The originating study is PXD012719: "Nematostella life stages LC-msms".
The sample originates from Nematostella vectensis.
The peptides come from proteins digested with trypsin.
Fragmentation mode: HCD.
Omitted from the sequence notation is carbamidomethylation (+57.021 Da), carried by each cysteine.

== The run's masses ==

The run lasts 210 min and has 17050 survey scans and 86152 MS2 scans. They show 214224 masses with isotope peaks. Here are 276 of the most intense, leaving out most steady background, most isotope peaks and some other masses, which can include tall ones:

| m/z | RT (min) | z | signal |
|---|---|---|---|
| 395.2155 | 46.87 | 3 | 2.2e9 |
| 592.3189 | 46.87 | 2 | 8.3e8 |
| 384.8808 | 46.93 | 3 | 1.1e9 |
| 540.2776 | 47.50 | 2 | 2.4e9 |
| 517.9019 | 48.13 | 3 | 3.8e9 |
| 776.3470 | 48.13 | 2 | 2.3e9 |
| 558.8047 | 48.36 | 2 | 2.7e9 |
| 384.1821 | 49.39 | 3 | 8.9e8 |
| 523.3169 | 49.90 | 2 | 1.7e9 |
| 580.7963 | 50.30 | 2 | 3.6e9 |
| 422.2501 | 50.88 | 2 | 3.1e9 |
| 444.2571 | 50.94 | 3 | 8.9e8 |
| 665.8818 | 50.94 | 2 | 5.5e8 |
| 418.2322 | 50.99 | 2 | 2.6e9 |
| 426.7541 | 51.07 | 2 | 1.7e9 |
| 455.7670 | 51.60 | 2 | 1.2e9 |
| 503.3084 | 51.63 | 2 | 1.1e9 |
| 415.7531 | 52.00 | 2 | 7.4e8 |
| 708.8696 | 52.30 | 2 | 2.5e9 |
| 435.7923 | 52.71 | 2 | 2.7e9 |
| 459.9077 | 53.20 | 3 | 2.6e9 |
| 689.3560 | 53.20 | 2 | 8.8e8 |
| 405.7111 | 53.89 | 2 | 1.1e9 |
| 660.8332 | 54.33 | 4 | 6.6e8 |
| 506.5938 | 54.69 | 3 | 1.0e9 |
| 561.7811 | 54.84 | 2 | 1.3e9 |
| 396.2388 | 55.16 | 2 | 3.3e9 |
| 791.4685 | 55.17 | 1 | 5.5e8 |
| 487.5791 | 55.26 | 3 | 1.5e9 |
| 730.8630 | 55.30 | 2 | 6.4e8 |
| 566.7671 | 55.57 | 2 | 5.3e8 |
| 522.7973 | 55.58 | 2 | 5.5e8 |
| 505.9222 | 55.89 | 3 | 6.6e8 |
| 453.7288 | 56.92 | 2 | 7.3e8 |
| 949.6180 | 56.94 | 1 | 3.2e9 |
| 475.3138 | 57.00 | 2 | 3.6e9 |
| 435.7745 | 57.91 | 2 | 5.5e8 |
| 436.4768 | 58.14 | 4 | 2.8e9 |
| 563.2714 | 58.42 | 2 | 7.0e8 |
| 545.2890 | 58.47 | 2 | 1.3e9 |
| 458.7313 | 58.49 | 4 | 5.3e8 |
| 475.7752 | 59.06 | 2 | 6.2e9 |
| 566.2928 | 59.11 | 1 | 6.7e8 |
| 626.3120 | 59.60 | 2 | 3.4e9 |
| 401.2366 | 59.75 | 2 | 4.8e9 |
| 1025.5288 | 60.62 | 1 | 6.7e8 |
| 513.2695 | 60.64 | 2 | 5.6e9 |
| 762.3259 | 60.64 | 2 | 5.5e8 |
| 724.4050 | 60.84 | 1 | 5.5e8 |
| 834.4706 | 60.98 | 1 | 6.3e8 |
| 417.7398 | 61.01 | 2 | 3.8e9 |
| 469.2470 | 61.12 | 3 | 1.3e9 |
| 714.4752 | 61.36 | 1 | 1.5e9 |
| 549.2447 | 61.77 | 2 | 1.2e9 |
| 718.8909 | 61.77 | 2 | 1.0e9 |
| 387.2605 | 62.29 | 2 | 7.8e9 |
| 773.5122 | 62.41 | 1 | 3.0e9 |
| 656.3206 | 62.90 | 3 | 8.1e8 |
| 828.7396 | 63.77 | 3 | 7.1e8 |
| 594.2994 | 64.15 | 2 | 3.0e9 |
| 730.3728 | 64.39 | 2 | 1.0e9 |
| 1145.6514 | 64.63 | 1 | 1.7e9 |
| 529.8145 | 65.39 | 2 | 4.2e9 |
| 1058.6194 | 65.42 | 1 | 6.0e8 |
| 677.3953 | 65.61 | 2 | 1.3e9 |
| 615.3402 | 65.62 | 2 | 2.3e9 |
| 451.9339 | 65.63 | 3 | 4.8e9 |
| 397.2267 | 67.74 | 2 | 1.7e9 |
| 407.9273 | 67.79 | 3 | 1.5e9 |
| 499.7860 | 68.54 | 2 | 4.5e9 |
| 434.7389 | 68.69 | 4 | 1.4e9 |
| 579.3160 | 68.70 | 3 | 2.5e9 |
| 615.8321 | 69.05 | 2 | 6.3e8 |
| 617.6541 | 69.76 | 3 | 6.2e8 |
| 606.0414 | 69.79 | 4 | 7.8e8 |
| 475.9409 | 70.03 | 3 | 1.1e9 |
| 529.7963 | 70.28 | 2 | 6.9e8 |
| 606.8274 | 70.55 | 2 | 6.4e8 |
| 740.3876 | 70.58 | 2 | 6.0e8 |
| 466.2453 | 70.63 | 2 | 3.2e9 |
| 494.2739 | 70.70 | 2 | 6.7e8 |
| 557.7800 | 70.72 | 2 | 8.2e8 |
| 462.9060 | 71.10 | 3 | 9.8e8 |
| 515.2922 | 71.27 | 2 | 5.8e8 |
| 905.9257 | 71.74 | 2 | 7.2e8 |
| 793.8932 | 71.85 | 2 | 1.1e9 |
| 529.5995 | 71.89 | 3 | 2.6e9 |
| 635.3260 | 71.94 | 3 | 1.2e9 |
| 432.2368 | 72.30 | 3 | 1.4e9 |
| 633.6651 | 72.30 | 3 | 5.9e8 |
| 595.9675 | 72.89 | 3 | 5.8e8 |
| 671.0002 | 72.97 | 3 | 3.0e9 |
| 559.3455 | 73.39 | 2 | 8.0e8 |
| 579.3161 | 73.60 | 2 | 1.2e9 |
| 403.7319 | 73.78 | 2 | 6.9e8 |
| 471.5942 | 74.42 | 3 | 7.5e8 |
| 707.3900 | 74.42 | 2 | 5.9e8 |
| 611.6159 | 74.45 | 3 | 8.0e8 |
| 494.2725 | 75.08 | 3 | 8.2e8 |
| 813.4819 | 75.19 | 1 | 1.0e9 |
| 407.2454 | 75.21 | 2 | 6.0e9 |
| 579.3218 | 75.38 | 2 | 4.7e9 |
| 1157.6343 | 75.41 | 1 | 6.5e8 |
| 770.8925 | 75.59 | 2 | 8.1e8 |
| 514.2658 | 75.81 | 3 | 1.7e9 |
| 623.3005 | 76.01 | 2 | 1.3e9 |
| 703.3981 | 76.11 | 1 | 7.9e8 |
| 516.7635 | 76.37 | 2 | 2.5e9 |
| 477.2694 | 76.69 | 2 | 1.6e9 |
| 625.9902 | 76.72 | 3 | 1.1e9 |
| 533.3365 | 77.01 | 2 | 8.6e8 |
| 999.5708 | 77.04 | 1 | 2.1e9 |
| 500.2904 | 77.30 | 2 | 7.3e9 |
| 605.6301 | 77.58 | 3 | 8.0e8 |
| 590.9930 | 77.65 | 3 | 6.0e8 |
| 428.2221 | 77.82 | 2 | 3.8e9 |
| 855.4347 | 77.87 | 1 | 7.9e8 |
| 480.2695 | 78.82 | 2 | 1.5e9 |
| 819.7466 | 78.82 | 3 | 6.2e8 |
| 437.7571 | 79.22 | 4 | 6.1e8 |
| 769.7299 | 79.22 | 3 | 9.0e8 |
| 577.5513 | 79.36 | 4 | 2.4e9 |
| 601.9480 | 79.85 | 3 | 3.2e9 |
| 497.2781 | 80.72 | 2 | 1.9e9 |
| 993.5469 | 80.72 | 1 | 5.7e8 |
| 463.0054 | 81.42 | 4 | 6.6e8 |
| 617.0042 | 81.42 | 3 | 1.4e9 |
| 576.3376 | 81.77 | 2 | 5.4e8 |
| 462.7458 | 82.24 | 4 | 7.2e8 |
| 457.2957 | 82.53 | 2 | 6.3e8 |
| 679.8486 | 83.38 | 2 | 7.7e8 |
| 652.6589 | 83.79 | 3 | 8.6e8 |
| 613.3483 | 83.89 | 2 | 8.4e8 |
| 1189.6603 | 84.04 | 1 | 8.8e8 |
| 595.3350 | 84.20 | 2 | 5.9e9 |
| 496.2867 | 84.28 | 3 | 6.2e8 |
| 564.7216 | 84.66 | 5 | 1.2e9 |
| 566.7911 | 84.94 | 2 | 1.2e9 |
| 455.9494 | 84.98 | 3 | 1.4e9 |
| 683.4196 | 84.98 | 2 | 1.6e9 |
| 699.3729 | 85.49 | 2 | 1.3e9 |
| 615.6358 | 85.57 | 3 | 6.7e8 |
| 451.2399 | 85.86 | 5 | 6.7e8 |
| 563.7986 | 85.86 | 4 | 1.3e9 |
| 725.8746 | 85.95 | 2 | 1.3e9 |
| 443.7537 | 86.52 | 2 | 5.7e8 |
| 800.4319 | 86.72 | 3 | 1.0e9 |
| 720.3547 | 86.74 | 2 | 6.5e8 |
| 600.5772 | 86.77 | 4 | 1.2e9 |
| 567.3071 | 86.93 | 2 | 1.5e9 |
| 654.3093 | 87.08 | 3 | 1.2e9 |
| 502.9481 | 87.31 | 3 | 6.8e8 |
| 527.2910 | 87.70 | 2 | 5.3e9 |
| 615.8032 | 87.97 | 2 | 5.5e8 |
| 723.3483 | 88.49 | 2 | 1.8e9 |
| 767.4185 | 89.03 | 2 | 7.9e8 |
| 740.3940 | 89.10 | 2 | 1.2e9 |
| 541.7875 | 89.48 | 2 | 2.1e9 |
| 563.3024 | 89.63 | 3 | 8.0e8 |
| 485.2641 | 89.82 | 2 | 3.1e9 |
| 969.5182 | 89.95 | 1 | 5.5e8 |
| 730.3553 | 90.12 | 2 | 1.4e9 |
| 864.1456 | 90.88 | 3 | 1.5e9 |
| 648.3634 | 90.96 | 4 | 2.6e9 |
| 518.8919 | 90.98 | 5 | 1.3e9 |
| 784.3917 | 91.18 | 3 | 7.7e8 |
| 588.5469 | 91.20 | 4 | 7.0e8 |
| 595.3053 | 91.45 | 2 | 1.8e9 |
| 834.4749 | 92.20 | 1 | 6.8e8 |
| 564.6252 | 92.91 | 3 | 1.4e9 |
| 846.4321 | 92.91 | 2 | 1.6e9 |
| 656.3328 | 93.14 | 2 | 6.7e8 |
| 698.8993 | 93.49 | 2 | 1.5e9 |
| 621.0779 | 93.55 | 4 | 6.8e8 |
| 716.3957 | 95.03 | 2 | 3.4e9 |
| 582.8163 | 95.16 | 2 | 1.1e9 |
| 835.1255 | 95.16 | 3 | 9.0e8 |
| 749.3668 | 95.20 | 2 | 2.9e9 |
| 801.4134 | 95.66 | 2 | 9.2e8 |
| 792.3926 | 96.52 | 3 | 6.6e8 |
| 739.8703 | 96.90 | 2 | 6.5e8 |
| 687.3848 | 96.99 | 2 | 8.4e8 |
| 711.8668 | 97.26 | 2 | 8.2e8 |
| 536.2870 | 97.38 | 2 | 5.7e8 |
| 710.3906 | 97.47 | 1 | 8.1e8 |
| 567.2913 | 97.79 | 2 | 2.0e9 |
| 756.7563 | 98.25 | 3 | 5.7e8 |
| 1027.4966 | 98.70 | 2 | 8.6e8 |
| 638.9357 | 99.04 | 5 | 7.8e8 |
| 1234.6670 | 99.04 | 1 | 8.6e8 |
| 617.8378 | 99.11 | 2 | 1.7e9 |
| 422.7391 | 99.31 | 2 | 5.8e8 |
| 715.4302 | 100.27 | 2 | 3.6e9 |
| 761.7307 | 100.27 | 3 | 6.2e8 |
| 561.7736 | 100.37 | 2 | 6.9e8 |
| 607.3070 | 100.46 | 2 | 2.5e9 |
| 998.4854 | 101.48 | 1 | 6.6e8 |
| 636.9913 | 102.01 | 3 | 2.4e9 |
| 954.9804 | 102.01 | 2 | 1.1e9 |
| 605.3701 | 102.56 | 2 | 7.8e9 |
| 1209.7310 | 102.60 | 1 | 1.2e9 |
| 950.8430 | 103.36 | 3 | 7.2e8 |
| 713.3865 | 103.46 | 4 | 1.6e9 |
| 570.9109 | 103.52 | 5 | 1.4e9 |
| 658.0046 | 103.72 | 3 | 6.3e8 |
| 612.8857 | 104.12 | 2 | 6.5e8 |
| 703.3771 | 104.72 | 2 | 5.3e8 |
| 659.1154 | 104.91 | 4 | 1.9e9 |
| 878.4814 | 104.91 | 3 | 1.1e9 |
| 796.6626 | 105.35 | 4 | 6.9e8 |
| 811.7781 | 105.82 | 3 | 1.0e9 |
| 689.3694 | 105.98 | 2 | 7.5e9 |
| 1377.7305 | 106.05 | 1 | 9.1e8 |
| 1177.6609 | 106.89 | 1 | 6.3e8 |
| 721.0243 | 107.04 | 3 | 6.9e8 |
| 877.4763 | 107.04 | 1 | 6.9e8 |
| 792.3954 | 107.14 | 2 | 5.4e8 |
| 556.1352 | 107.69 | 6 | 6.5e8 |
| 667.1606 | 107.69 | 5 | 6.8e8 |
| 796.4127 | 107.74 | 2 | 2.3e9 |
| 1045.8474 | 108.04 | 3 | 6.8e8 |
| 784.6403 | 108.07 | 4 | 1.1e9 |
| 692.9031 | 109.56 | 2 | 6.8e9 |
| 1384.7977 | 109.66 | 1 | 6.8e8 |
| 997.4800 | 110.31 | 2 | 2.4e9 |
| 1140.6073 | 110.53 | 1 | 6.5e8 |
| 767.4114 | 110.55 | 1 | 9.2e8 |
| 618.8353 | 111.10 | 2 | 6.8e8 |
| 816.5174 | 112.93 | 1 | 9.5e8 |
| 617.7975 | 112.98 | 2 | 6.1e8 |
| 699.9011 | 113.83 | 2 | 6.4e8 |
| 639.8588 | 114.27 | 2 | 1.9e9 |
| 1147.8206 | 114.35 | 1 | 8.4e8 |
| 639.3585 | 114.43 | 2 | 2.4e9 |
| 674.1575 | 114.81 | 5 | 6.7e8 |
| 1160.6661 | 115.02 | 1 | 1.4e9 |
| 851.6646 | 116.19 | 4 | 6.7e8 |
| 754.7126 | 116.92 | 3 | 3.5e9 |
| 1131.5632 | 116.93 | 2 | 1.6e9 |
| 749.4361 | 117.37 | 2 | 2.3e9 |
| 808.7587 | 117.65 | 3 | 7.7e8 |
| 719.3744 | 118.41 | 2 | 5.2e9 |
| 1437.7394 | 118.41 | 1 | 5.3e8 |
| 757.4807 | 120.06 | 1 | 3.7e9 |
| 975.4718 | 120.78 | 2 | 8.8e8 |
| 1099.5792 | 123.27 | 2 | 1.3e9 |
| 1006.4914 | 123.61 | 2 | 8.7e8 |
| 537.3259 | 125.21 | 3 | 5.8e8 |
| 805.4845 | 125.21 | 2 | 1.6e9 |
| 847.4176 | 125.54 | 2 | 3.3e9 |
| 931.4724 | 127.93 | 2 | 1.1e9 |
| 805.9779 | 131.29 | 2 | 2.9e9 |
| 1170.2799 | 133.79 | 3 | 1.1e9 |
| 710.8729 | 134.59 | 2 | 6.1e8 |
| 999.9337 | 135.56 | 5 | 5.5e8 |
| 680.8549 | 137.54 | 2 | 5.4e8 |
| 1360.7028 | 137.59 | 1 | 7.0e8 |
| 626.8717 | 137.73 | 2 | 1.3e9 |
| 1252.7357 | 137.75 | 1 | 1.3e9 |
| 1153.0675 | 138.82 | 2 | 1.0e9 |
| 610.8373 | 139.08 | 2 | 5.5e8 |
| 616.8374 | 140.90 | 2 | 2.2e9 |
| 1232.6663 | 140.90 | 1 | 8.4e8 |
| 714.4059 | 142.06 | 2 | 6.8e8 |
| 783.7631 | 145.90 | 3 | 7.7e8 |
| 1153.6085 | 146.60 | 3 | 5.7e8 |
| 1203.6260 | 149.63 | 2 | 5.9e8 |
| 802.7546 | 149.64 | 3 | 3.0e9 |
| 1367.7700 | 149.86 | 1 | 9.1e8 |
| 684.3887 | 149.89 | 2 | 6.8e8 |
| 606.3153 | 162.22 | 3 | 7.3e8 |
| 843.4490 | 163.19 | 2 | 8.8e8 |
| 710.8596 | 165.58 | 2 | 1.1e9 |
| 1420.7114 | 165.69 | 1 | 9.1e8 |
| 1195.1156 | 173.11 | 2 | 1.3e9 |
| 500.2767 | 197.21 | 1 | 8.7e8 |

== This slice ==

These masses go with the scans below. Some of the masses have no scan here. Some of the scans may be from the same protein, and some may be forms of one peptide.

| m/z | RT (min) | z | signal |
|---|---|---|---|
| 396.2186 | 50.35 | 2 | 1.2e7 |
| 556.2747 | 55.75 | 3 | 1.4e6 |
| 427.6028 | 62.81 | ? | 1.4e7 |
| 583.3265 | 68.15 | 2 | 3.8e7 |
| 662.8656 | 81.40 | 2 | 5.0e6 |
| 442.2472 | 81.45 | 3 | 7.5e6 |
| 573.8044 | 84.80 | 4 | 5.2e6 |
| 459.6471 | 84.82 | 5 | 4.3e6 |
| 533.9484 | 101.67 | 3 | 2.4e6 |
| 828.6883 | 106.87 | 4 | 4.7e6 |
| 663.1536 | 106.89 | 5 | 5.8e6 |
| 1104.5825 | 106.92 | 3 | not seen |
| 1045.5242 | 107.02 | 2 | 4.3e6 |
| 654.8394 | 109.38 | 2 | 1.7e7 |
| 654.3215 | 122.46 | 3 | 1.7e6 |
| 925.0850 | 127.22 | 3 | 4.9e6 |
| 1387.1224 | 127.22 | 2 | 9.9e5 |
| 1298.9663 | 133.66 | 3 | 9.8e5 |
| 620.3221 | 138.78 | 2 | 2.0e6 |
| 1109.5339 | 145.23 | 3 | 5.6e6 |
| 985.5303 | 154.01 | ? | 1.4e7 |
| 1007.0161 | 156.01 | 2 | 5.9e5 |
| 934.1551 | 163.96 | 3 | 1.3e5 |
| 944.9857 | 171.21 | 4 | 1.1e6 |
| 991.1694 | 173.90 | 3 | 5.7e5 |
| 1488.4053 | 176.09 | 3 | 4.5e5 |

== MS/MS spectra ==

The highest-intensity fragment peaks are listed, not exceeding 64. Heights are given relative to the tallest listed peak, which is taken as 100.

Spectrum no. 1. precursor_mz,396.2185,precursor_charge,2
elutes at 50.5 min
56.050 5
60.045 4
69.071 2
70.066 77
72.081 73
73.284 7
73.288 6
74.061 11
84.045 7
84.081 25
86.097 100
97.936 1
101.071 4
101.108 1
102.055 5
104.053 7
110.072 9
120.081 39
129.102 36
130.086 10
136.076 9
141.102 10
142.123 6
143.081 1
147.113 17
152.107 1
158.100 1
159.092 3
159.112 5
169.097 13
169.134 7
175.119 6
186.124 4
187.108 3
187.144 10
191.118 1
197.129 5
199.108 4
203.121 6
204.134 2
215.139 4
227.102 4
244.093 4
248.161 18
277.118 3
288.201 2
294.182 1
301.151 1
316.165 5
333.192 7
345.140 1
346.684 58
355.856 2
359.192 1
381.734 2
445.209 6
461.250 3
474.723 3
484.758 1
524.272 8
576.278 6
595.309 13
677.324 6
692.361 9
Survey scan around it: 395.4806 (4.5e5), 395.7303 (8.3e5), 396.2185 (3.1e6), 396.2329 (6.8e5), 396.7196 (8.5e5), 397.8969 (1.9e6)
Top hit: VPAFETK, almost certain, 98%
Protein: Elongation factor 1-gamma (NEMVEDRAFT_v1g178546, A7RIW1)
Ions assigned: 70.07 P immonium | 72.08 V immonium | 346.68 y6 2+ | 120.08 F immonium | 129.10 y1-H2O | 84.08 K-NH3 immonium | 248.16 y2 | 147.11 y1 | 169.10 int PA | 595.31 y5 | 74.06 T immonium | 141.10 int PA-CO | 130.09 y1-NH3 | 692.36 y6 | 524.27 y4 | 169.13 a2 | 84.05 E-H2O immonium | 445.21 int PAFE | 102.06 E immonium | 316.17 int PAF | 197.13 b2 | 277.12 int FE | 101.11 K immonium | 359.19 y3-H2O

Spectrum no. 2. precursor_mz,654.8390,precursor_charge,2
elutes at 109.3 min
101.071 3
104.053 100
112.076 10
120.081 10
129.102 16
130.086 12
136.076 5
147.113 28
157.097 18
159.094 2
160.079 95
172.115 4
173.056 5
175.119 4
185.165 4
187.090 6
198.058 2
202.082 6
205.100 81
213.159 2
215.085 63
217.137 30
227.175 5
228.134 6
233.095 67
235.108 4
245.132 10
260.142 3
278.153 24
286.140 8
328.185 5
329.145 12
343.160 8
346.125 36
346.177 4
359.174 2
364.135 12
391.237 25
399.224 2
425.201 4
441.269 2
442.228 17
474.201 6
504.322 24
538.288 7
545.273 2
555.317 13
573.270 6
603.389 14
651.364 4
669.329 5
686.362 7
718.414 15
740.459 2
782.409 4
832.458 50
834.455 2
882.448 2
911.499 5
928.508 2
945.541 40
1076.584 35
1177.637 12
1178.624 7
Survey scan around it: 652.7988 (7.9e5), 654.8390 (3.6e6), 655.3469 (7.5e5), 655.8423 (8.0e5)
Top hit: MTMLNDVLLMK, almost certain, 99%
Protein: Elongation factor 1-gamma (NEMVEDRAFT_v1g178546, A7RIW1)
Ions assigned: 104.05 M immonium | 205.10 a2 | 233.10 b2 | 215.09 b2-H2O | 832.46 y7 | 945.54 y8 | 346.13 b3-H2O | 1076.58 y9 | 217.14 int ML-CO | 147.11 y1 | 391.24 y3 | 278.15 y2 | 504.32 y4 | 442.23 int LNDV | 129.10 y1-H2O | 718.41 y6 | 603.39 y5 | 364.14 b3 | 1177.64 y10 | 329.15 int NDV | 130.09 y1-NH3 | 245.13 int ML | 343.16 int LND | 474.20 int MLND | 228.13 int LN | 227.18 int LL | 328.19 int DVL | 185.17 int VL-CO | 346.18 int TML | 260.14 y2-H2O | 359.17 int MLN | 441.27 int DVLL | 213.16 int VL | 928.51 y8-NH3

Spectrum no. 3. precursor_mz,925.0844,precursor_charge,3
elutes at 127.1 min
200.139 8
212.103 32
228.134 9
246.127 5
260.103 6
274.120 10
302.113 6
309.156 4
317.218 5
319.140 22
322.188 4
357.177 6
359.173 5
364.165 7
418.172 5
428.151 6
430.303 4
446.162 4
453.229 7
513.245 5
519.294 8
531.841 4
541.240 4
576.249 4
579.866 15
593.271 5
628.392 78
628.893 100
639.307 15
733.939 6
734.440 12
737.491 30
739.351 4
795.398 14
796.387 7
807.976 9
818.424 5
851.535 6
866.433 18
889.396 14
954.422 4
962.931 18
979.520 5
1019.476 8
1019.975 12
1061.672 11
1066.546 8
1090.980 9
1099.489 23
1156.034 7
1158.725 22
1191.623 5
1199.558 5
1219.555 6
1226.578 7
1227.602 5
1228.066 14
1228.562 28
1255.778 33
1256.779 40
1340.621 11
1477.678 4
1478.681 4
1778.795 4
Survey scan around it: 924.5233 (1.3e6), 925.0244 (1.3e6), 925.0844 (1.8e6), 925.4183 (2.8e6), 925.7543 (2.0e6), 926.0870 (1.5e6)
Top hit: NGFGSICIFGENHNCSIAGVWMFR, almost certain, 99%
Protein: Elongation factor 1-gamma (NEMVEDRAFT_v1g178546, A7RIW1)
Ions assigned: 1228.56 y21 2+ isotope | 1099.49 y18 2+ | 319.14 b3 | 962.93 y16 2+ | 866.43 y7 | 639.31 y4 | 1228.07 y21 2+ | 889.40 y15 2+ | 795.40 y6 | 1019.98 y17 2+ isotope | 1340.62 y11 | 228.13 int AGV | 1090.98 y18-NH3 2+ | 1066.55 y9 | 1019.48 y17 2+ | 1156.03 y19 2+ | 1226.58 y10 | 453.23 y3 | 302.11 b3-NH3 | 1219.56 y21-NH3 2+ | 1199.56 y20 2+ | 418.17 int GSIC | 979.52 y8 | 954.42 b17 2+ | 1478.68 y12 isotope | 1477.68 y12 | 446.16 b5-NH3 | 322.19 y2 | 739.35 y12 2+

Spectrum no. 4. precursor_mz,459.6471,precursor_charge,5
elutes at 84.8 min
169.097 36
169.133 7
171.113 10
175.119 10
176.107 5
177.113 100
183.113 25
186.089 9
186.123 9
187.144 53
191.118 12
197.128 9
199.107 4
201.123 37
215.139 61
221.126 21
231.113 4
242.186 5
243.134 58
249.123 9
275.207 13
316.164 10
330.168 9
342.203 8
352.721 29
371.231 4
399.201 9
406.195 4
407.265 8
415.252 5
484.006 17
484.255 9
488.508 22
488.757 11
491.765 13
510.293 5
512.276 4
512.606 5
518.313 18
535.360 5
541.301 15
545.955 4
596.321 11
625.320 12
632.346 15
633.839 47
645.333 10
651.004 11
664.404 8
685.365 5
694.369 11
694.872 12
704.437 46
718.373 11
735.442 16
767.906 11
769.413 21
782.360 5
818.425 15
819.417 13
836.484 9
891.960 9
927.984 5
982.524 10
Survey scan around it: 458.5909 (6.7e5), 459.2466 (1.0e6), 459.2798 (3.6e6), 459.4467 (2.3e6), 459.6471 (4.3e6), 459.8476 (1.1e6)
Top hit: IEVPAFTFGKDNHTAEFLKK with an M+2 precursor, almost certain, 99%
Protein: Elongation factor 1-gamma (NEMVEDRAFT_v1g178546, A7RIW1)
Ions assigned: 215.14 a2 | 243.13 b2 | 735.44 y6 | 818.43 y14 2+ | 275.21 y2 | 694.87 y12 2+ isotope | 651.00 y17 3+ | 767.91 y13 2+ | 694.37 y12 2+ | 316.16 int PAF | 891.96 y15 2+ | 836.48 y7 | 342.20 b3 | 664.40 y5 | 535.36 y4 | 510.29 b5 | 685.37 y12-H2O 2+ | 512.61 y13 3+ isotope | 545.96 y14 3+ | 512.28 y13 3+

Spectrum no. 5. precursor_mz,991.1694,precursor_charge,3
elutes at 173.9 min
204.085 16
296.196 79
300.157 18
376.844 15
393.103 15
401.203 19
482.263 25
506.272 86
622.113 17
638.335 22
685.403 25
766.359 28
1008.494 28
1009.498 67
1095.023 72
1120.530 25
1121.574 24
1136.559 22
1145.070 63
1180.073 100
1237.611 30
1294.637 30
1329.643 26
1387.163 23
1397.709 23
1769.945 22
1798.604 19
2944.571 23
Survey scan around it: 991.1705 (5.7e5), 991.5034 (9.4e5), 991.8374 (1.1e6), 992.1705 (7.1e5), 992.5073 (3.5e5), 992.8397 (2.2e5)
Top hit: VTLADIAVCCVLQMLYKQVMEPSFR, highly likely, 90%
Protein: Elongation factor 1-gamma (NEMVEDRAFT_v1g178546, A7RIW1)
Ions assigned: 1180.07 y19 2+ | 506.27 y4 | 296.20 b3-H2O | 1095.02 y17 2+ | 766.36 y6 | 1329.64 y22 2+ | 482.26 b5-H2O | 1121.57 y9 | 1397.71 y11 | 401.20 int TLAD | 300.16 int LAD

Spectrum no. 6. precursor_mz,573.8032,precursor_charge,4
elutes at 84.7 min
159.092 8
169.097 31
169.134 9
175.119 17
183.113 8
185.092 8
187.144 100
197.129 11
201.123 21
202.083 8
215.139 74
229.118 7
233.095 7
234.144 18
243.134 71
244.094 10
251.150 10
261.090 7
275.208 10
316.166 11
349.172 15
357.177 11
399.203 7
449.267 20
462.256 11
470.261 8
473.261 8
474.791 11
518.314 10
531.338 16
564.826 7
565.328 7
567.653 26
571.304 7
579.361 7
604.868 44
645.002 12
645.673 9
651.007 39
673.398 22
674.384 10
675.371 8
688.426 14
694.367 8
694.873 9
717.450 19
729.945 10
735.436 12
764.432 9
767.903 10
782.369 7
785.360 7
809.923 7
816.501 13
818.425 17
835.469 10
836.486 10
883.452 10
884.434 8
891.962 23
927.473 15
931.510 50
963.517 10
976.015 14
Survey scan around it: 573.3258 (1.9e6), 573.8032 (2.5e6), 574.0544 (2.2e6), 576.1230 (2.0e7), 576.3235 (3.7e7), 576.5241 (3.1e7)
Top hit: IEVPAFTFGKDNHTAEFLKK, almost certain, 99%
Protein: Elongation factor 1-gamma (NEMVEDRAFT_v1g178546, A7RIW1)
Ions assigned: 215.14 a2 | 243.13 b2 | 651.01 y17 3+ | 891.96 y15 2+ | 818.43 y14 2+ | 927.47 y16 2+ | 976.02 y17 2+ | 735.44 y6 | 316.17 int PAF | 767.90 y13 2+ | 275.21 y2 | 836.49 y7 | 883.45 y15-NH3 2+ | 694.87 y12 2+ isotope | 694.37 y12 2+

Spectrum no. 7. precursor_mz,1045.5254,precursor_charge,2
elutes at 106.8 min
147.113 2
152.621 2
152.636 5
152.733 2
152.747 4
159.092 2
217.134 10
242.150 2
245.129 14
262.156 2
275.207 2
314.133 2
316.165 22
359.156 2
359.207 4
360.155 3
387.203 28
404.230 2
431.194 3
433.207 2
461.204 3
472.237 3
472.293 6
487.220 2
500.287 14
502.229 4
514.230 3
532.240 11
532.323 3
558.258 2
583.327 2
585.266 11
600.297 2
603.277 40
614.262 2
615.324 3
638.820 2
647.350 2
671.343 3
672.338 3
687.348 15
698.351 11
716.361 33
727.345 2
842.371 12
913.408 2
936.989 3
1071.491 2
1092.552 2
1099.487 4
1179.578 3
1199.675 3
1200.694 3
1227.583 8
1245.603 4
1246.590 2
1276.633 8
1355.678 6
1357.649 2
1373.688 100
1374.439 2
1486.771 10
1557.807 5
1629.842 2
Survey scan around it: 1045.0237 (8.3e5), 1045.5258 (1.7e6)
Top hit: TDPFAALPPSSMNLDAWKK with an M+1 precursor, almost certain, 99%
Protein: Elongation factor 1-gamma (NEMVEDRAFT_v1g178546, A7RIW1)
Ions assigned: 1373.69 y12 | 603.28 b6 | 716.36 b7 | 387.20 int PFAA | 316.17 int PFA | 687.35 y12 2+ | 245.13 int PF | 500.29 int PFAAL | 698.35 b7-H2O | 585.27 b6-H2O | 532.24 b5 | 217.13 int PF-CO | 1486.77 y13 | 1276.63 y11 | 1355.68 y12-H2O | 1557.81 y14 | 1179.58 y10 | 514.23 b5-H2O | 532.32 y4 | 360.16 int DPF | 431.19 int DPFA | 461.20 b4 | 936.99 y17 2+ | 647.35 y5 | 314.13 b3 | 275.21 y2 | 433.21 a4 | 614.26 int PPSSMN | 638.82 y11 2+ | 147.11 y1 | 1092.55 y9 | 159.09 W immonium

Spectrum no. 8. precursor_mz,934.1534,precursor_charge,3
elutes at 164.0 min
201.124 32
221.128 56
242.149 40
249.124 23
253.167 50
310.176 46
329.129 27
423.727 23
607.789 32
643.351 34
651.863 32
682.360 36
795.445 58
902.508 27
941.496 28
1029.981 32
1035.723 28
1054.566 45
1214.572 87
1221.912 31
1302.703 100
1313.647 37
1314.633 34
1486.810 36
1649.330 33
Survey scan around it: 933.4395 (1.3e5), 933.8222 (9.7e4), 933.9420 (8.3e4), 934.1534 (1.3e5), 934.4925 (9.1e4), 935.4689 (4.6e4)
Top hit: TFLVGERVTLADIAVCCVLQMLYK with an M+1 precursor, highly likely, 90%
Protein: Elongation factor 1-gamma (NEMVEDRAFT_v1g178546, A7RIW1)
Ions assigned: 1302.70 b12 | 1214.57 y9 | 795.45 y6 | 221.13 a2 | 310.18 y2 | 242.15 int LQ | 1313.65 y10 | 1486.81 b14 | 682.36 y5 | 643.35 b12-NH3 2+ | 651.86 b12 2+ | 201.12 int VT | 607.79 y9 2+ | 902.51 b8 | 249.12 b2

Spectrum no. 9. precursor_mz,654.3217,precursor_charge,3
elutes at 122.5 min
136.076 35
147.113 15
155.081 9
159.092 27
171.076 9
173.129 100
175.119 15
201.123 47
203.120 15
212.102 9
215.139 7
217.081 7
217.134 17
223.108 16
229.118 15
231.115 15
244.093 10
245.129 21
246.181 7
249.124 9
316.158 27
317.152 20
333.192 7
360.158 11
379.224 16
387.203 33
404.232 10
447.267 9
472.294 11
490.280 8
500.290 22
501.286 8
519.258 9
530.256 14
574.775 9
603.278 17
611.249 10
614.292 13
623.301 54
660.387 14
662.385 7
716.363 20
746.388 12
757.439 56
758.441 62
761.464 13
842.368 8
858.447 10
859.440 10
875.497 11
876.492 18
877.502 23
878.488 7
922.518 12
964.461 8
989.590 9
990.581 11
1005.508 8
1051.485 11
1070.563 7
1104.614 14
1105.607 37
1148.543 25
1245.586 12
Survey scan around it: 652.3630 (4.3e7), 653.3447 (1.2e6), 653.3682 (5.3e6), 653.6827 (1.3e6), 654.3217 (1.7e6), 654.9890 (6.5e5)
Top hit: TDPFAALPPSSMNLDAWK, almost certain, 99%
Protein: Elongation factor 1-gamma (NEMVEDRAFT_v1g178546, A7RIW1)
Ions assigned: 623.30 y11 2+ | 387.20 y3-NH3 | 159.09 W immonium | 1148.54 y10 | 500.29 int PFAAL | 716.36 b7 | 603.28 b6 | 147.11 y1 | 614.29 y11-H2O 2+ | 746.39 y6 | 1245.59 y11 | 1051.49 y9 | 360.16 int DPF | 404.23 y3 | 519.26 y4 | 574.78 y10 2+ | 964.46 y8 | 217.08 b2 | 333.19 y2

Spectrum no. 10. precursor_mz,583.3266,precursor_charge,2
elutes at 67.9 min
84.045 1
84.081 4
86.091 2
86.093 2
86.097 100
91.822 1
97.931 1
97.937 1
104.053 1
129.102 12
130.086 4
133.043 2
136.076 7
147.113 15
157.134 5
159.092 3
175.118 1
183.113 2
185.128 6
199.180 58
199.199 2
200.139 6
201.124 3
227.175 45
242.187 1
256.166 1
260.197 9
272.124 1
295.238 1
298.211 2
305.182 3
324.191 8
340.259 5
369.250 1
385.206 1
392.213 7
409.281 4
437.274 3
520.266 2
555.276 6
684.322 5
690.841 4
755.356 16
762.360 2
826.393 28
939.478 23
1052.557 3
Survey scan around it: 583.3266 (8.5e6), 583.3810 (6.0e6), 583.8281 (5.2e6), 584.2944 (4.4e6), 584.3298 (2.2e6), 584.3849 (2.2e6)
Top hit: ILIAAEYSGTK, almost certain, 99%
Protein: Elongation factor 1-gamma (NEMVEDRAFT_v1g178546, A7RIW1)
Ions assigned: 86.10 L/I immonium | 199.18 a2 | 227.18 b2 | 826.39 y8 | 939.48 y9 | 755.36 y7 | 147.11 y1 | 129.10 y1-H2O | 136.08 Y immonium | 392.21 y4 | 555.28 y5 | 185.13 int IA | 157.13 int IA-CO | 684.32 y6 | 340.26 b3 | 84.08 K-NH3 immonium | 130.09 y1-NH3 | 305.18 y3 | 1052.56 y10 | 298.21 int LIA | 369.25 int LIAA | 256.17 int IAA | 272.12 int AAE | 385.21 int IAAE | 84.05 E-H2O immonium

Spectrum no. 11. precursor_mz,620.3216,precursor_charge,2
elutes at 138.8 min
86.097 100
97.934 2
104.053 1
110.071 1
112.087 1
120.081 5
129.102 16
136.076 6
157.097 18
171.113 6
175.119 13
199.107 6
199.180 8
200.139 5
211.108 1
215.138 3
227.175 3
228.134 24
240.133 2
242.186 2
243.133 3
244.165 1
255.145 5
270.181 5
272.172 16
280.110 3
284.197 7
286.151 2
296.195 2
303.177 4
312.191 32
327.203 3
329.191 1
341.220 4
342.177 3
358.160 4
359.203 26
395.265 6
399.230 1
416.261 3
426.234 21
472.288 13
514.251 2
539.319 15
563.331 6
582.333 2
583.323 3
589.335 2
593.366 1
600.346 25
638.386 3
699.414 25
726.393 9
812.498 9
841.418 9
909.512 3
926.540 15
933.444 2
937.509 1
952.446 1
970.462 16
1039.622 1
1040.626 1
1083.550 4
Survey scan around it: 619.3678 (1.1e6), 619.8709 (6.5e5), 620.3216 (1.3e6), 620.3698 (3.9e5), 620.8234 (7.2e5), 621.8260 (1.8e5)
Top hit: [+43.0058]-LIEDYFIQR, highly likely, 85%
Protein: Elongation factor 1-gamma (NEMVEDRAFT_v1g178546, A7RIW1)
Ions assigned: 86.10 L/I immonium | 157.10 b1 | 129.10 a1 | 970.46 y7 | 175.12 y1 | 841.42 y6 | 726.39 y5 | 136.08 Y immonium | 563.33 y4 | 120.08 F immonium | 270.18 b2 | 303.18 y2 | 1083.55 y8 | 358.16 int IED | 416.26 y3 | 243.13 int IE | 215.14 int IE-CO | 286.15 y2-NH3 | 514.25 b4 | 242.19 a2 | 952.45 y7-H2O | 112.09 R-NH3 immonium

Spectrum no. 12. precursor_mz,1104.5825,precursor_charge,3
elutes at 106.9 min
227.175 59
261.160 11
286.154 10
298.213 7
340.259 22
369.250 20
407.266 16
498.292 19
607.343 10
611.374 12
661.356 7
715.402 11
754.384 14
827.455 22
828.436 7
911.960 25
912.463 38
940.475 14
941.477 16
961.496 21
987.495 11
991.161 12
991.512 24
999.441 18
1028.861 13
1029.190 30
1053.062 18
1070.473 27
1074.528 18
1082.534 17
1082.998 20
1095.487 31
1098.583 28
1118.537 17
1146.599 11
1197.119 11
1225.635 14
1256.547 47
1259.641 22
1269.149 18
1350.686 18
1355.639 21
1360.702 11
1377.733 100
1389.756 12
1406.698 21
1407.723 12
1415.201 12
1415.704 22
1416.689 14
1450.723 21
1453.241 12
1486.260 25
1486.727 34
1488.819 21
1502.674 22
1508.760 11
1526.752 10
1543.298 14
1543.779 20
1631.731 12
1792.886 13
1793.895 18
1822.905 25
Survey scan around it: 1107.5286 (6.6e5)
Top hit: ILIAAEYSGTKIEVPAFTFGKDNHTAEFLK with an M+1 precursor, almost certain, 99%
Protein: Elongation factor 1-gamma (NEMVEDRAFT_v1g178546, A7RIW1)
Ions assigned: 227.18 b2 | 912.46 y16 2+ isotope | 1029.19 y28 3+ isotope | 1098.58 parent-NH3 3+ | 1822.91 y16 | 911.96 y16 2+ | 1486.26 y27 2+ | 1415.70 y25 2+ isotope | 340.26 b3 | 1259.64 y11 | 961.50 y17 2+ | 1488.82 b14 | 1406.70 y12 | 1450.72 y26 2+ | 369.25 int LIAA | 1350.69 y24 2+ | 1074.53 y9 | 1269.15 y23 2+ | 407.27 y3 | 941.48 y8-H2O | 754.38 y13 2+ | 1225.64 y22 2+ | 1028.86 y28 3+ | 991.16 y27 3+ | 1389.76 b13 | 611.37 b6 | 1415.20 y25 2+ | 1197.12 y21 2+ | 1146.60 y20 2+ | 607.34 y5 | 298.21 int LIA | 828.44 y7-NH3

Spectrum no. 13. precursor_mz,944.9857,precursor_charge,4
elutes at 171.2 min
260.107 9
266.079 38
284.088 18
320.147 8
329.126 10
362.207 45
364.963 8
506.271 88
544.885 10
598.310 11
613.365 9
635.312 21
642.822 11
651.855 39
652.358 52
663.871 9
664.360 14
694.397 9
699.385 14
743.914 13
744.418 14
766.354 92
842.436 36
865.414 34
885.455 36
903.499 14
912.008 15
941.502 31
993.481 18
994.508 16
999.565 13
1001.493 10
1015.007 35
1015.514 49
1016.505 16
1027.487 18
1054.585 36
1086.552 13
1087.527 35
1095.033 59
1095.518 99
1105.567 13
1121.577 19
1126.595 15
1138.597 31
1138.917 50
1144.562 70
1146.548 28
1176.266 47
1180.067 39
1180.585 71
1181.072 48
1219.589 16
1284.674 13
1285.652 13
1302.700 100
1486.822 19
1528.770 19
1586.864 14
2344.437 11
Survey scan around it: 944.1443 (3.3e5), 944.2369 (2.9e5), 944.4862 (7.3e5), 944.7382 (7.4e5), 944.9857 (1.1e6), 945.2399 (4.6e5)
Top hit: TFLVGERVTLADIAVCCVLQMLYKQVMEPSFR with an M+3 precursor, highly likely, 90%
Protein: Elongation factor 1-gamma (NEMVEDRAFT_v1g178546, A7RIW1)
Ions assigned: 1302.70 b12 | 766.35 y6 | 506.27 y4 | 1180.59 b21-NH3 2+ | 1144.56 y18 2+ | 1095.03 y17 2+ | 652.36 b12 2+ isotope | 1015.51 y16 2+ isotope | 362.21 b3 | 651.86 b12 2+ | 1180.07 y19 2+ | 885.46 y14 2+ | 1015.01 y16 2+ | 865.41 y7 | 635.31 y5 | 1121.58 y9 | 1486.82 b14 | 1528.77 y12 | 993.48 y8 | 994.51 b18-NH3 2+ | 699.39 b13-H2O 2+ | 744.42 b14 2+ isotope | 743.91 b14 2+ | 642.82 y10 2+ | 260.11 int VC

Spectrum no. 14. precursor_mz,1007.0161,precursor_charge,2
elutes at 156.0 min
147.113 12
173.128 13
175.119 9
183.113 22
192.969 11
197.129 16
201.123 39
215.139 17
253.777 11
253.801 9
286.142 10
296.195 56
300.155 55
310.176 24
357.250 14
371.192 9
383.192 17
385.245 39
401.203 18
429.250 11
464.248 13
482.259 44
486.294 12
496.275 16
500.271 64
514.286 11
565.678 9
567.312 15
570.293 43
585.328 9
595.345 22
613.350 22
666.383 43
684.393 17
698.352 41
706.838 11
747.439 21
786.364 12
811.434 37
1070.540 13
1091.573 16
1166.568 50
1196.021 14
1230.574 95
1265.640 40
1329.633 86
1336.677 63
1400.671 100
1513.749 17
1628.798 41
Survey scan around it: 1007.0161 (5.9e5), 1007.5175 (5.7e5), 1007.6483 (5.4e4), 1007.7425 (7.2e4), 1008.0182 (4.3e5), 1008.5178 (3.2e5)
Top hit: VTLADIAVCCVLQM[+15.9949]LYK, almost certain, 99%
Protein: Elongation factor 1-gamma (NEMVEDRAFT_v1g178546, A7RIW1)
Ions assigned: 1400.67 y11 | 1230.57 y9 | 1329.63 y10 | 500.27 b5 | 1336.68 y11-CH4SO | 296.20 b3-H2O | 300.16 int LAD | 1166.57 y9-CH4SO | 482.26 b5-H2O | 666.38 b7-H2O | 570.29 y4 | 698.35 y5 | 1628.80 y13 | 1265.64 y10-CH4SO | 201.12 b2 | 385.25 b4 | 811.43 y6 | 310.18 y2 | 613.35 b6 | 183.11 b2-H2O | 595.35 b6-H2O | 747.44 y6-CH4SO | 401.20 int TLAD | 684.39 b7 | 215.14 int TL | 1513.75 y12 | 197.13 int TL-H2O | 357.25 a4 | 173.13 a2 | 1070.54 y8 | 147.11 y1 | 371.19 int ADIA

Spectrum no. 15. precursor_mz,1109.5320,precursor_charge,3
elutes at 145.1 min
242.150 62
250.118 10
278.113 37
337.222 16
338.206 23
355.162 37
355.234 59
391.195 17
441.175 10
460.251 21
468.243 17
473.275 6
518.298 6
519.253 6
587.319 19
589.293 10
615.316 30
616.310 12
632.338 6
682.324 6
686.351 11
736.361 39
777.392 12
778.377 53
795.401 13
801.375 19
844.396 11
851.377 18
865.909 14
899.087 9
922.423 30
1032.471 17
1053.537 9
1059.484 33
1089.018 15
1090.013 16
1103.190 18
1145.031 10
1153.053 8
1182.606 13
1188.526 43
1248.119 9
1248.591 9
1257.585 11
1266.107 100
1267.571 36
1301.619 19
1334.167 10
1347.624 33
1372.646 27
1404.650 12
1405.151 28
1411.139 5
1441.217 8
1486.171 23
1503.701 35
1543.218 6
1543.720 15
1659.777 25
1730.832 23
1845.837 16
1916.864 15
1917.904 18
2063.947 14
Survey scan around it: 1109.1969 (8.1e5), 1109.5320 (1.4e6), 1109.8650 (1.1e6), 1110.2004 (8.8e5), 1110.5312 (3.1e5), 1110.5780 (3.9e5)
Top hit: IAGIYDTFLEGSNPAEGNPNFWHELFLM[+15.9949]K, about even, 60%
Protein: Armadillo-like helical domain-containing protein (NEMVEDRAFT_v1g159148, A7RII7), if the peptide is right
Ions assigned: 242.15 b3 | 355.23 b4 | 355.16 int PAEG | 1347.62 y23 2+ | 615.32 b6-H2O | 1405.15 y24 2+ | 337.22 b4-H2O | 1543.72 y26 2+ isotope | 1257.59 b23-NH3 2+ | 518.30 b5 | 682.32 y10-NH3 2+ | 1543.22 y26 2+

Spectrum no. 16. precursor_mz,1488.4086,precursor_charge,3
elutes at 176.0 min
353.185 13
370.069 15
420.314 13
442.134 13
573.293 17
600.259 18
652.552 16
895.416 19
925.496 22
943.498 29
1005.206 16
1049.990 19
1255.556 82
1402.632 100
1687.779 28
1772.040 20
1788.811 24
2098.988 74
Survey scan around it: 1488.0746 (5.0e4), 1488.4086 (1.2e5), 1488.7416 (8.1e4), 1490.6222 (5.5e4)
Top hit: GTTAELSALVVQYVNFADQELLPAAATWVFPTYGMMQYHK with an M+2 precursor, about even, 55%
Protein: Elongation factor 1-gamma (NEMVEDRAFT_v1g178546, A7RIW1), if the peptide is right
Ions assigned: 1402.63 y11 | 1255.56 y10 | 2098.99 y18 | 943.50 b10 | 1687.78 y13 | 1788.81 y14 | 925.50 b10-H2O | 1049.99 y18 2+ | 573.29 b6

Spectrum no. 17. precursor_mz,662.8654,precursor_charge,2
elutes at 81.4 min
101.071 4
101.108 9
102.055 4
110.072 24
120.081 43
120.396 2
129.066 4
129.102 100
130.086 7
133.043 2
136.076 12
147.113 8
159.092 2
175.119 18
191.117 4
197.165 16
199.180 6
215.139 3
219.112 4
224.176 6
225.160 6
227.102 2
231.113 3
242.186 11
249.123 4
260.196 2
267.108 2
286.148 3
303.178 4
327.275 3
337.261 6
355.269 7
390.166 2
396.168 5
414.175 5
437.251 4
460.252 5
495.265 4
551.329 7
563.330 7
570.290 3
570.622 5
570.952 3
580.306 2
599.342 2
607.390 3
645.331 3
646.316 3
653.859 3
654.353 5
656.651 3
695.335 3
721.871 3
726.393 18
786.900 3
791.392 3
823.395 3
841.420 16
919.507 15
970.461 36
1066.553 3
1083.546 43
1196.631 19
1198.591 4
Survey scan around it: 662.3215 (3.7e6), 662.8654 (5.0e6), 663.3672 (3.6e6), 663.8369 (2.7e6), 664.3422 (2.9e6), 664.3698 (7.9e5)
Against scan 11, the neutral mass is about 85.09 Da heavier. Recurring here: that scan's y1, y2, y4, y5, y6, y7 and y8. Shifted by that mass: that scan's b1 to 242.19 (b2 here), b2 to 355.27 (b3 here), b4 to 599.34 (b5 here).
Top hit: KLIEDYFIQR, almost certain, 99%
Protein: Elongation factor 1-gamma (NEMVEDRAFT_v1g178546, A7RIW1)
Ions assigned: 1083.55 y8 | 120.08 F immonium | 970.46 y7 | 1196.63 y9 | 726.39 y5 | 175.12 y1 | 841.42 y6 | 136.08 Y immonium | 242.19 b2 | 101.11 a1 | 355.27 b3 | 563.33 y4 | 337.26 b3-H2O | 224.18 b2-H2O | 225.16 b2-NH3 | 654.35 parent-NH3 2+ | 303.18 y2 | 101.07 Q immonium | 102.06 E immonium | 327.28 a3 | 286.15 y2-NH3 | 653.86 parent-H2O 2+ | 599.34 b5

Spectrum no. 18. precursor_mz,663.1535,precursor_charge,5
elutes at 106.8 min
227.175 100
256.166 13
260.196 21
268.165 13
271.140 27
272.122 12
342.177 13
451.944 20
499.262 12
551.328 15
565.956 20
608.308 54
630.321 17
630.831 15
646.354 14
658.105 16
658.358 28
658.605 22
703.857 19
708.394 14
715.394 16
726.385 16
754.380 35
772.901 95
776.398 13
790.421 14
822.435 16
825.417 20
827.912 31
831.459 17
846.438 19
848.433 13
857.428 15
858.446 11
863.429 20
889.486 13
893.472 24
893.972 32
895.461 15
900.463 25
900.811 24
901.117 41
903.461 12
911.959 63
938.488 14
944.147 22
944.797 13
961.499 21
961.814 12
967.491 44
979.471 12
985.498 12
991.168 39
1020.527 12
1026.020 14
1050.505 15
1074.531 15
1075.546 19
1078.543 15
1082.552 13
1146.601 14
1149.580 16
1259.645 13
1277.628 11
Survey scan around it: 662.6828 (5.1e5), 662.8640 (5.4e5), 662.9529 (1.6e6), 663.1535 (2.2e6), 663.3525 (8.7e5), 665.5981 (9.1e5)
Top hit: ILIAAEYSGTKIEVPAFTFGKDNHTAEFLK with an M+1 precursor, almost certain, 99%
Protein: Elongation factor 1-gamma (NEMVEDRAFT_v1g178546, A7RIW1)
Ions assigned: 227.18 b2 | 911.96 y16 2+ | 608.31 y16 3+ | 967.49 y26 3+ | 991.17 y27 3+ | 754.38 y13 2+ | 893.97 b17-NH3 2+ | 827.91 y14 2+ | 900.81 y24 3+ | 260.20 y2 | 961.50 y17 2+ | 863.43 y15 2+ | 703.86 y12 2+ | 846.44 y23 3+ | 630.32 y11 2+ | 1074.53 y9 | 708.39 y6 | 1146.60 y20 2+ | 1026.02 y18 2+ | 256.17 int IAA | 268.17 int VPA | 1082.55 y19 2+ | 1259.65 y11 | 272.12 int AAE | 903.46 y16-NH3 2+

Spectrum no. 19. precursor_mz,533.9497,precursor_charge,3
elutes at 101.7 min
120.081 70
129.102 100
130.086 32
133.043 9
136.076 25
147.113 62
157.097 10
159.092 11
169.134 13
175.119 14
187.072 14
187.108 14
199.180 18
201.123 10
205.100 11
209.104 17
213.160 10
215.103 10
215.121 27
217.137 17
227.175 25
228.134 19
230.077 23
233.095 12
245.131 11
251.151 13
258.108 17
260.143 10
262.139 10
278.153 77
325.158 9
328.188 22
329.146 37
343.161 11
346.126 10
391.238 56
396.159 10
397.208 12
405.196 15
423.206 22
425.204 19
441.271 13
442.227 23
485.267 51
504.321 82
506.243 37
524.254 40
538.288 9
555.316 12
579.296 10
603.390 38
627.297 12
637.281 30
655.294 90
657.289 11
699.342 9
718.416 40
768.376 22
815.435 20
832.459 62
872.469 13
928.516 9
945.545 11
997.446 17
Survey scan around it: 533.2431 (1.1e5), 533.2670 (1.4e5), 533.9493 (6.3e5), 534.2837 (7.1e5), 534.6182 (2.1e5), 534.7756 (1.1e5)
Against scan 2, the neutral mass is about 291.16 Da heavier. The peaks in common include scan 2's y1, y2, y3, y4, y5, y6, y7 and y8. Moved by the same mass: that scan's b2 to 524.25 (b4 here), b3 to 655.29 (b5 here).
Top hit: KYMTMLNDVLLMK, almost certain, 99%
Protein: Elongation factor 1-gamma (NEMVEDRAFT_v1g178546, A7RIW1)
Ions assigned: 129.10 y1-H2O | 655.29 b5 | 504.32 y4 | 278.15 y2 | 147.11 y1 | 832.46 y7 | 391.24 y3 | 718.42 y6 | 524.25 b4 | 603.39 y5 | 329.15 int NDV | 506.24 b4-H2O | 130.09 y1-NH3 | 637.28 b5-H2O | 136.08 Y immonium | 227.18 int LL | 442.23 int LNDV | 230.08 int ND | 328.19 int DVL | 768.38 b6 | 423.21 b3 | 815.44 y7-NH3 | 228.13 int LN | 199.18 int LL-CO | 997.45 b8 | 217.14 int ML-CO | 405.20 b3-H2O | 187.11 int DV-CO | 441.27 int DVLL | 233.10 int MT | 627.30 a5 | 343.16 int LND | 245.13 int ML | 205.10 int MT-CO | 945.55 y8 | 213.16 int VL | 260.14 y2-H2O | 396.16 int YMT | 215.10 int DV | 928.52 y8-NH3

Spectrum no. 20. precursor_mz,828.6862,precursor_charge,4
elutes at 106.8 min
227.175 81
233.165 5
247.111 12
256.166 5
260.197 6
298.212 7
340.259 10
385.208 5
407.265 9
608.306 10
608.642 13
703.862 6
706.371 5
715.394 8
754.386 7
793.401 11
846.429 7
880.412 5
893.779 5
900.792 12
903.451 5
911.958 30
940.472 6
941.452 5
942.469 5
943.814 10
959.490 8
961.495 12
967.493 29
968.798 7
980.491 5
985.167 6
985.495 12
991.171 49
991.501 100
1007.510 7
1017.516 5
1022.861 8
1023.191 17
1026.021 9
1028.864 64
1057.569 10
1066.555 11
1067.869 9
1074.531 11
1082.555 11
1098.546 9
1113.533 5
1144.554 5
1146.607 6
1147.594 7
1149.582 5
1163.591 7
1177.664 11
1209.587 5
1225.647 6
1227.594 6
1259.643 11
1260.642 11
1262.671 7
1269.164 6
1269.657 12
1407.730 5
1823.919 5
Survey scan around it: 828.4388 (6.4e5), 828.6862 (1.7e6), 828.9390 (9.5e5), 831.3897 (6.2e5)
Top hit: ILIAAEYSGTKIEVPAFTFGKDNHTAEFLK with an M+1 precursor, almost certain, 99%
Protein: Elongation factor 1-gamma (NEMVEDRAFT_v1g178546, A7RIW1)
Ions assigned: 991.50 y27 3+ isotope | 227.18 b2 | 1028.86 y28 3+ | 991.17 y27 3+ | 911.96 y16 2+ | 967.49 y26 3+ | 608.64 y16 3+ isotope | 1269.66 y23 2+ isotope | 961.50 y17 2+ | 900.79 y24 3+ | 1260.64 y23-NH3 2+ | 1074.53 y9 | 1082.56 y19 2+ | 1259.64 y11 | 1066.56 y29 3+ | 608.31 y16 3+ | 340.26 b3 | 943.81 y25 3+ | 1026.02 y18 2+ | 407.27 y3 | 959.49 y8 | 298.21 int LIA | 846.43 y23 3+ | 754.39 y13 2+ | 1269.16 y23 2+ | 260.20 y2 | 1225.65 y22 2+ | 703.86 y12 2+ | 1146.61 y20 2+ | 256.17 int IAA | 942.47 y8-NH3 | 903.45 y16-NH3 2+ | 1017.52 y18-NH3 2+ | 385.21 int IAAE

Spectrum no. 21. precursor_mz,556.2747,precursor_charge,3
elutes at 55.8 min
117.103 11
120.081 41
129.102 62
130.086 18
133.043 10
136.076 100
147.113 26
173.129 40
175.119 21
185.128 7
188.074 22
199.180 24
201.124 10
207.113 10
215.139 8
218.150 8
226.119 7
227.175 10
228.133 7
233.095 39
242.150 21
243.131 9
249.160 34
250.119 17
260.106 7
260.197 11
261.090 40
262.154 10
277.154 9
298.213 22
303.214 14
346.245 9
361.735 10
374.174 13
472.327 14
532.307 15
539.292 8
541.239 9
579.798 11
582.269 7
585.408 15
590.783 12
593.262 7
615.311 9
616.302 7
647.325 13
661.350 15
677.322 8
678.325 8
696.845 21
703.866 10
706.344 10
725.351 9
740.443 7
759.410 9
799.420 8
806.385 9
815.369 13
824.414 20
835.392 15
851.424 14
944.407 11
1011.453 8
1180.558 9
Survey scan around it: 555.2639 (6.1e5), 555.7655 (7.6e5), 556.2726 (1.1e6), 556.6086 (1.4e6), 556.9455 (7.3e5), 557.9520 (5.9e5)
Top hit: MELINNQYEADKAK, almost certain, 99%
Protein: Coiled-coil domain-containing protein 93 (NEMVEDRAFT_v1g90329, A7RQW5)
Ions assigned: 136.08 Y immonium | 129.10 y1-H2O | 261.09 b2 | 233.10 a2 | 147.11 y1 | 824.41 y7 | 130.09 y1-NH3 | 661.35 y6 | 532.31 y5 | 374.17 b3 | 647.33 y11 2+ | 590.78 y10 2+ | 201.12 y2-NH3 | 703.87 y12 2+ | 1180.56 y10 | 346.25 y3 | 218.15 y2 | 582.27 y10-NH3 2+

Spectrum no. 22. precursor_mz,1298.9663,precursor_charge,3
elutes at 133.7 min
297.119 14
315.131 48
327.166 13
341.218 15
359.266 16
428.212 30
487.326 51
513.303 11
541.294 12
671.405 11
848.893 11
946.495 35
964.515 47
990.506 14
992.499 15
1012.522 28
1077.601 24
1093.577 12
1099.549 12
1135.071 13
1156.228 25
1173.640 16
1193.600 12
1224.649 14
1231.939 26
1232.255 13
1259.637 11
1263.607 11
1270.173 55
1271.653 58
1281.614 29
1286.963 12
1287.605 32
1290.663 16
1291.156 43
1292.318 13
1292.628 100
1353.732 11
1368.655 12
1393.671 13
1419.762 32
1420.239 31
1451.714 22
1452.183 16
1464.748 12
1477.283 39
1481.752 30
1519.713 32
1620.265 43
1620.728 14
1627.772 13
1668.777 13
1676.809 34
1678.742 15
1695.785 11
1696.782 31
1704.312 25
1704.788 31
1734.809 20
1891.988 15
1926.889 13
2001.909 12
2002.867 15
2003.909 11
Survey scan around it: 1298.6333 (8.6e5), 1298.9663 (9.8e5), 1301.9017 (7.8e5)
Top hit: EANLLNSIHDNFEQAMSSPANKEQFLSQFDQIVK with an M+2 precursor, highly likely, 90%
Protein: Coiled-coil domain-containing protein 93 (NEMVEDRAFT_v1g90329, A7RQW5)
Ions assigned: 1292.63 parent-NH3 3+ | 487.33 y4 | 315.13 b3 | 964.52 y8 | 946.50 y16 2+ | 1676.81 y29 2+ | 1519.71 y26 2+ | 1696.78 b15 | 428.21 b4 | 1481.75 y12 | 1077.60 y9 | 359.27 y3 | 341.22 int NLL | 992.50 b9 | 1891.99 y16 | 297.12 b3-H2O | 1224.65 y10 | 1292.32 parent-H2O 3+ | 1393.67 y24 2+ | 1368.66 b12 | 1464.75 y12-NH3 | 2001.91 b18 | 541.29 b5 | 848.89 b15 2+ | 513.30 a5

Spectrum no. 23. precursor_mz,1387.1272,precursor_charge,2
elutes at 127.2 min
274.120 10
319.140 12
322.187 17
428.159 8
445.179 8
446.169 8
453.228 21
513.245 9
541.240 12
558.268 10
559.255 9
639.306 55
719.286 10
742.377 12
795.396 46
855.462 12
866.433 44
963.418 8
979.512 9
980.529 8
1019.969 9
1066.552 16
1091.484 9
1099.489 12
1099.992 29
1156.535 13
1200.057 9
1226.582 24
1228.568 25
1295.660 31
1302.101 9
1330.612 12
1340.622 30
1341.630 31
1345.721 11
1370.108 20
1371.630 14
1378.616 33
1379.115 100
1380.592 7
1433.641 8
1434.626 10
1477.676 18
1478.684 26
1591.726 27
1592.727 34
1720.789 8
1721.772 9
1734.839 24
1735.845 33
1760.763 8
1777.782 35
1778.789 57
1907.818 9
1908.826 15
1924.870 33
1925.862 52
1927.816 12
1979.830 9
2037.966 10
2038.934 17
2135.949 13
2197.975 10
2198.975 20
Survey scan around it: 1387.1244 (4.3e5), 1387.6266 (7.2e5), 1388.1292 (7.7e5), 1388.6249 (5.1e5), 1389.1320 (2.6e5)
The same neutral mass as scan 3, in a different charge state and at about the same time. The peaks in common include scan 3's y6, y7, y8, y9, y10, y11, y12 and y18 2+.
Top hit: NGFGSICIFGENHNCSIAGVWMFR, almost certain, 99%
Protein: Elongation factor 1-gamma (NEMVEDRAFT_v1g178546, A7RIW1)
Ions assigned: 1379.12 parent-NH3 2+ isotope | 1778.79 y15 isotope | 639.31 y4 | 1925.86 y16 isotope | 795.40 y6 | 866.43 y7 | 1777.78 y15 | 1592.73 y13 isotope | 1924.87 y16 | 1378.62 parent-NH3 2+ | 1341.63 y11 isotope | 1340.62 y11 | 1099.99 y18 2+ isotope | 1591.73 y13 | 1478.68 y12 isotope | 1226.58 y10 | 453.23 y3 | 2198.98 y18 isotope | 1477.68 y12 | 322.19 y2 | 1066.55 y9 | 1908.83 b17 isotope | 1099.49 y18 2+ | 319.14 b3 | 2197.98 y18 | 558.27 b6-H2O | 274.12 int IC | 719.29 b7-NH3 | 1907.82 b17 | 559.26 b6-NH3 | 979.51 y8 | 446.17 b5-NH3 | 445.18 b5-H2O | 1760.76 y15-NH3

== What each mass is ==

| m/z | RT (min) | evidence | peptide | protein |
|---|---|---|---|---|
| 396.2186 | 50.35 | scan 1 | VPAFETK | Elongation factor 1-gamma (A7RIW1) |
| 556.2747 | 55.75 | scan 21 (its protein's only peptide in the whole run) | MELINNQYEADKAK | Coiled-coil domain-containing protein 93 (A7RQW5) (rests on one peptide) |
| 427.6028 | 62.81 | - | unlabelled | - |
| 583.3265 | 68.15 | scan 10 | ILIAAEYSGTK | Elongation factor 1-gamma (A7RIW1) |
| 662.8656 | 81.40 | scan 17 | KLIEDYFIQR | Elongation factor 1-gamma (A7RIW1) |
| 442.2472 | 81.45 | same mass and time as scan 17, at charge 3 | KLIEDYFIQR | Elongation factor 1-gamma (A7RIW1) |
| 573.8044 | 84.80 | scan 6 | IEVPAFTFGKDNHTAEFLKK | Elongation factor 1-gamma (A7RIW1) |
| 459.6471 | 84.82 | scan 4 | IEVPAFTFGKDNHTAEFLKK with an M+2 precursor | Elongation factor 1-gamma (A7RIW1) |
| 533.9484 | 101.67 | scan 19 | KYMTMLNDVLLMK | Elongation factor 1-gamma (A7RIW1) |
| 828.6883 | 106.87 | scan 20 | ILIAAEYSGTKIEVPAFTFGKDNHTAEFLK with an M+1 precursor | Elongation factor 1-gamma (A7RIW1) |
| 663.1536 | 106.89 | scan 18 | ILIAAEYSGTKIEVPAFTFGKDNHTAEFLK with an M+1 precursor | Elongation factor 1-gamma (A7RIW1) |
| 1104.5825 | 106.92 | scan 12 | ILIAAEYSGTKIEVPAFTFGKDNHTAEFLK with an M+1 precursor | Elongation factor 1-gamma (A7RIW1) |
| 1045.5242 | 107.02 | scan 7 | TDPFAALPPSSMNLDAWKK with an M+1 precursor | Elongation factor 1-gamma (A7RIW1) |
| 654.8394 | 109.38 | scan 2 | MTMLNDVLLMK | Elongation factor 1-gamma (A7RIW1) |
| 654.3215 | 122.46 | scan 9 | TDPFAALPPSSMNLDAWK | Elongation factor 1-gamma (A7RIW1) |
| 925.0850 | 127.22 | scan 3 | NGFGSICIFGENHNCSIAGVWMFR | Elongation factor 1-gamma (A7RIW1) |
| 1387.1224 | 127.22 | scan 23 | NGFGSICIFGENHNCSIAGVWMFR | Elongation factor 1-gamma (A7RIW1) |
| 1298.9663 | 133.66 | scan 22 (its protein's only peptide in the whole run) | EANLLNSIHDNFEQAMSSPANKEQFLSQFDQIVK with an M+2 precursor | Coiled-coil domain-containing protein 93 (A7RQW5) (rests on one peptide) |
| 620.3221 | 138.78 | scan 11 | [+43.0058]-LIEDYFIQR | Elongation factor 1-gamma (A7RIW1) |
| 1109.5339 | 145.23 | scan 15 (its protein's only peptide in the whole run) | IAGIYDTFLEGSNPAEGNPNFWHELFLM[+15.9949]K (uncertain) | Armadillo-like helical domain-containing protein (A7RII7), if the peptide is right (rests on one peptide) |
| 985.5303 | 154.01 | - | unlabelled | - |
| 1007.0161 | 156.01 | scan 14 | VTLADIAVCCVLQM[+15.9949]LYK | Elongation factor 1-gamma (A7RIW1) |
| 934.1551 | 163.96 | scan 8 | TFLVGERVTLADIAVCCVLQMLYK with an M+1 precursor | Elongation factor 1-gamma (A7RIW1) |
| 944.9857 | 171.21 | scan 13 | TFLVGERVTLADIAVCCVLQMLYKQVMEPSFR with an M+3 precursor | Elongation factor 1-gamma (A7RIW1) |
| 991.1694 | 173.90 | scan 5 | VTLADIAVCCVLQMLYKQVMEPSFR | Elongation factor 1-gamma (A7RIW1) |
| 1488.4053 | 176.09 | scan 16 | GTTAELSALVVQYVNFADQELLPAAATWVFPTYGMMQYHK with an M+2 precursor (uncertain) | Elongation factor 1-gamma (A7RIW1), if the peptide is right |

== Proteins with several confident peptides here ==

- Scans 1, 2, 3, 4, 5, 6, 7, 8, 9, 10, 11, 12, 13, 14, 17, 18, 19, 20 and 23: 15 peptides of Elongation factor 1-gamma (NEMVEDRAFT_v1g178546, A7RIW1). These scans cover residues 18-48, 54-60, 133-177, 263-281, 343-366 and 399-408 of its 425 residues. Scan 16 may belong here too.
- Scans 21 and 22: 2 peptides of Coiled-coil domain-containing protein 93 (NEMVEDRAFT_v1g90329, A7RQW5). These scans cover residues 421-434 and 506-539 of its 604 residues.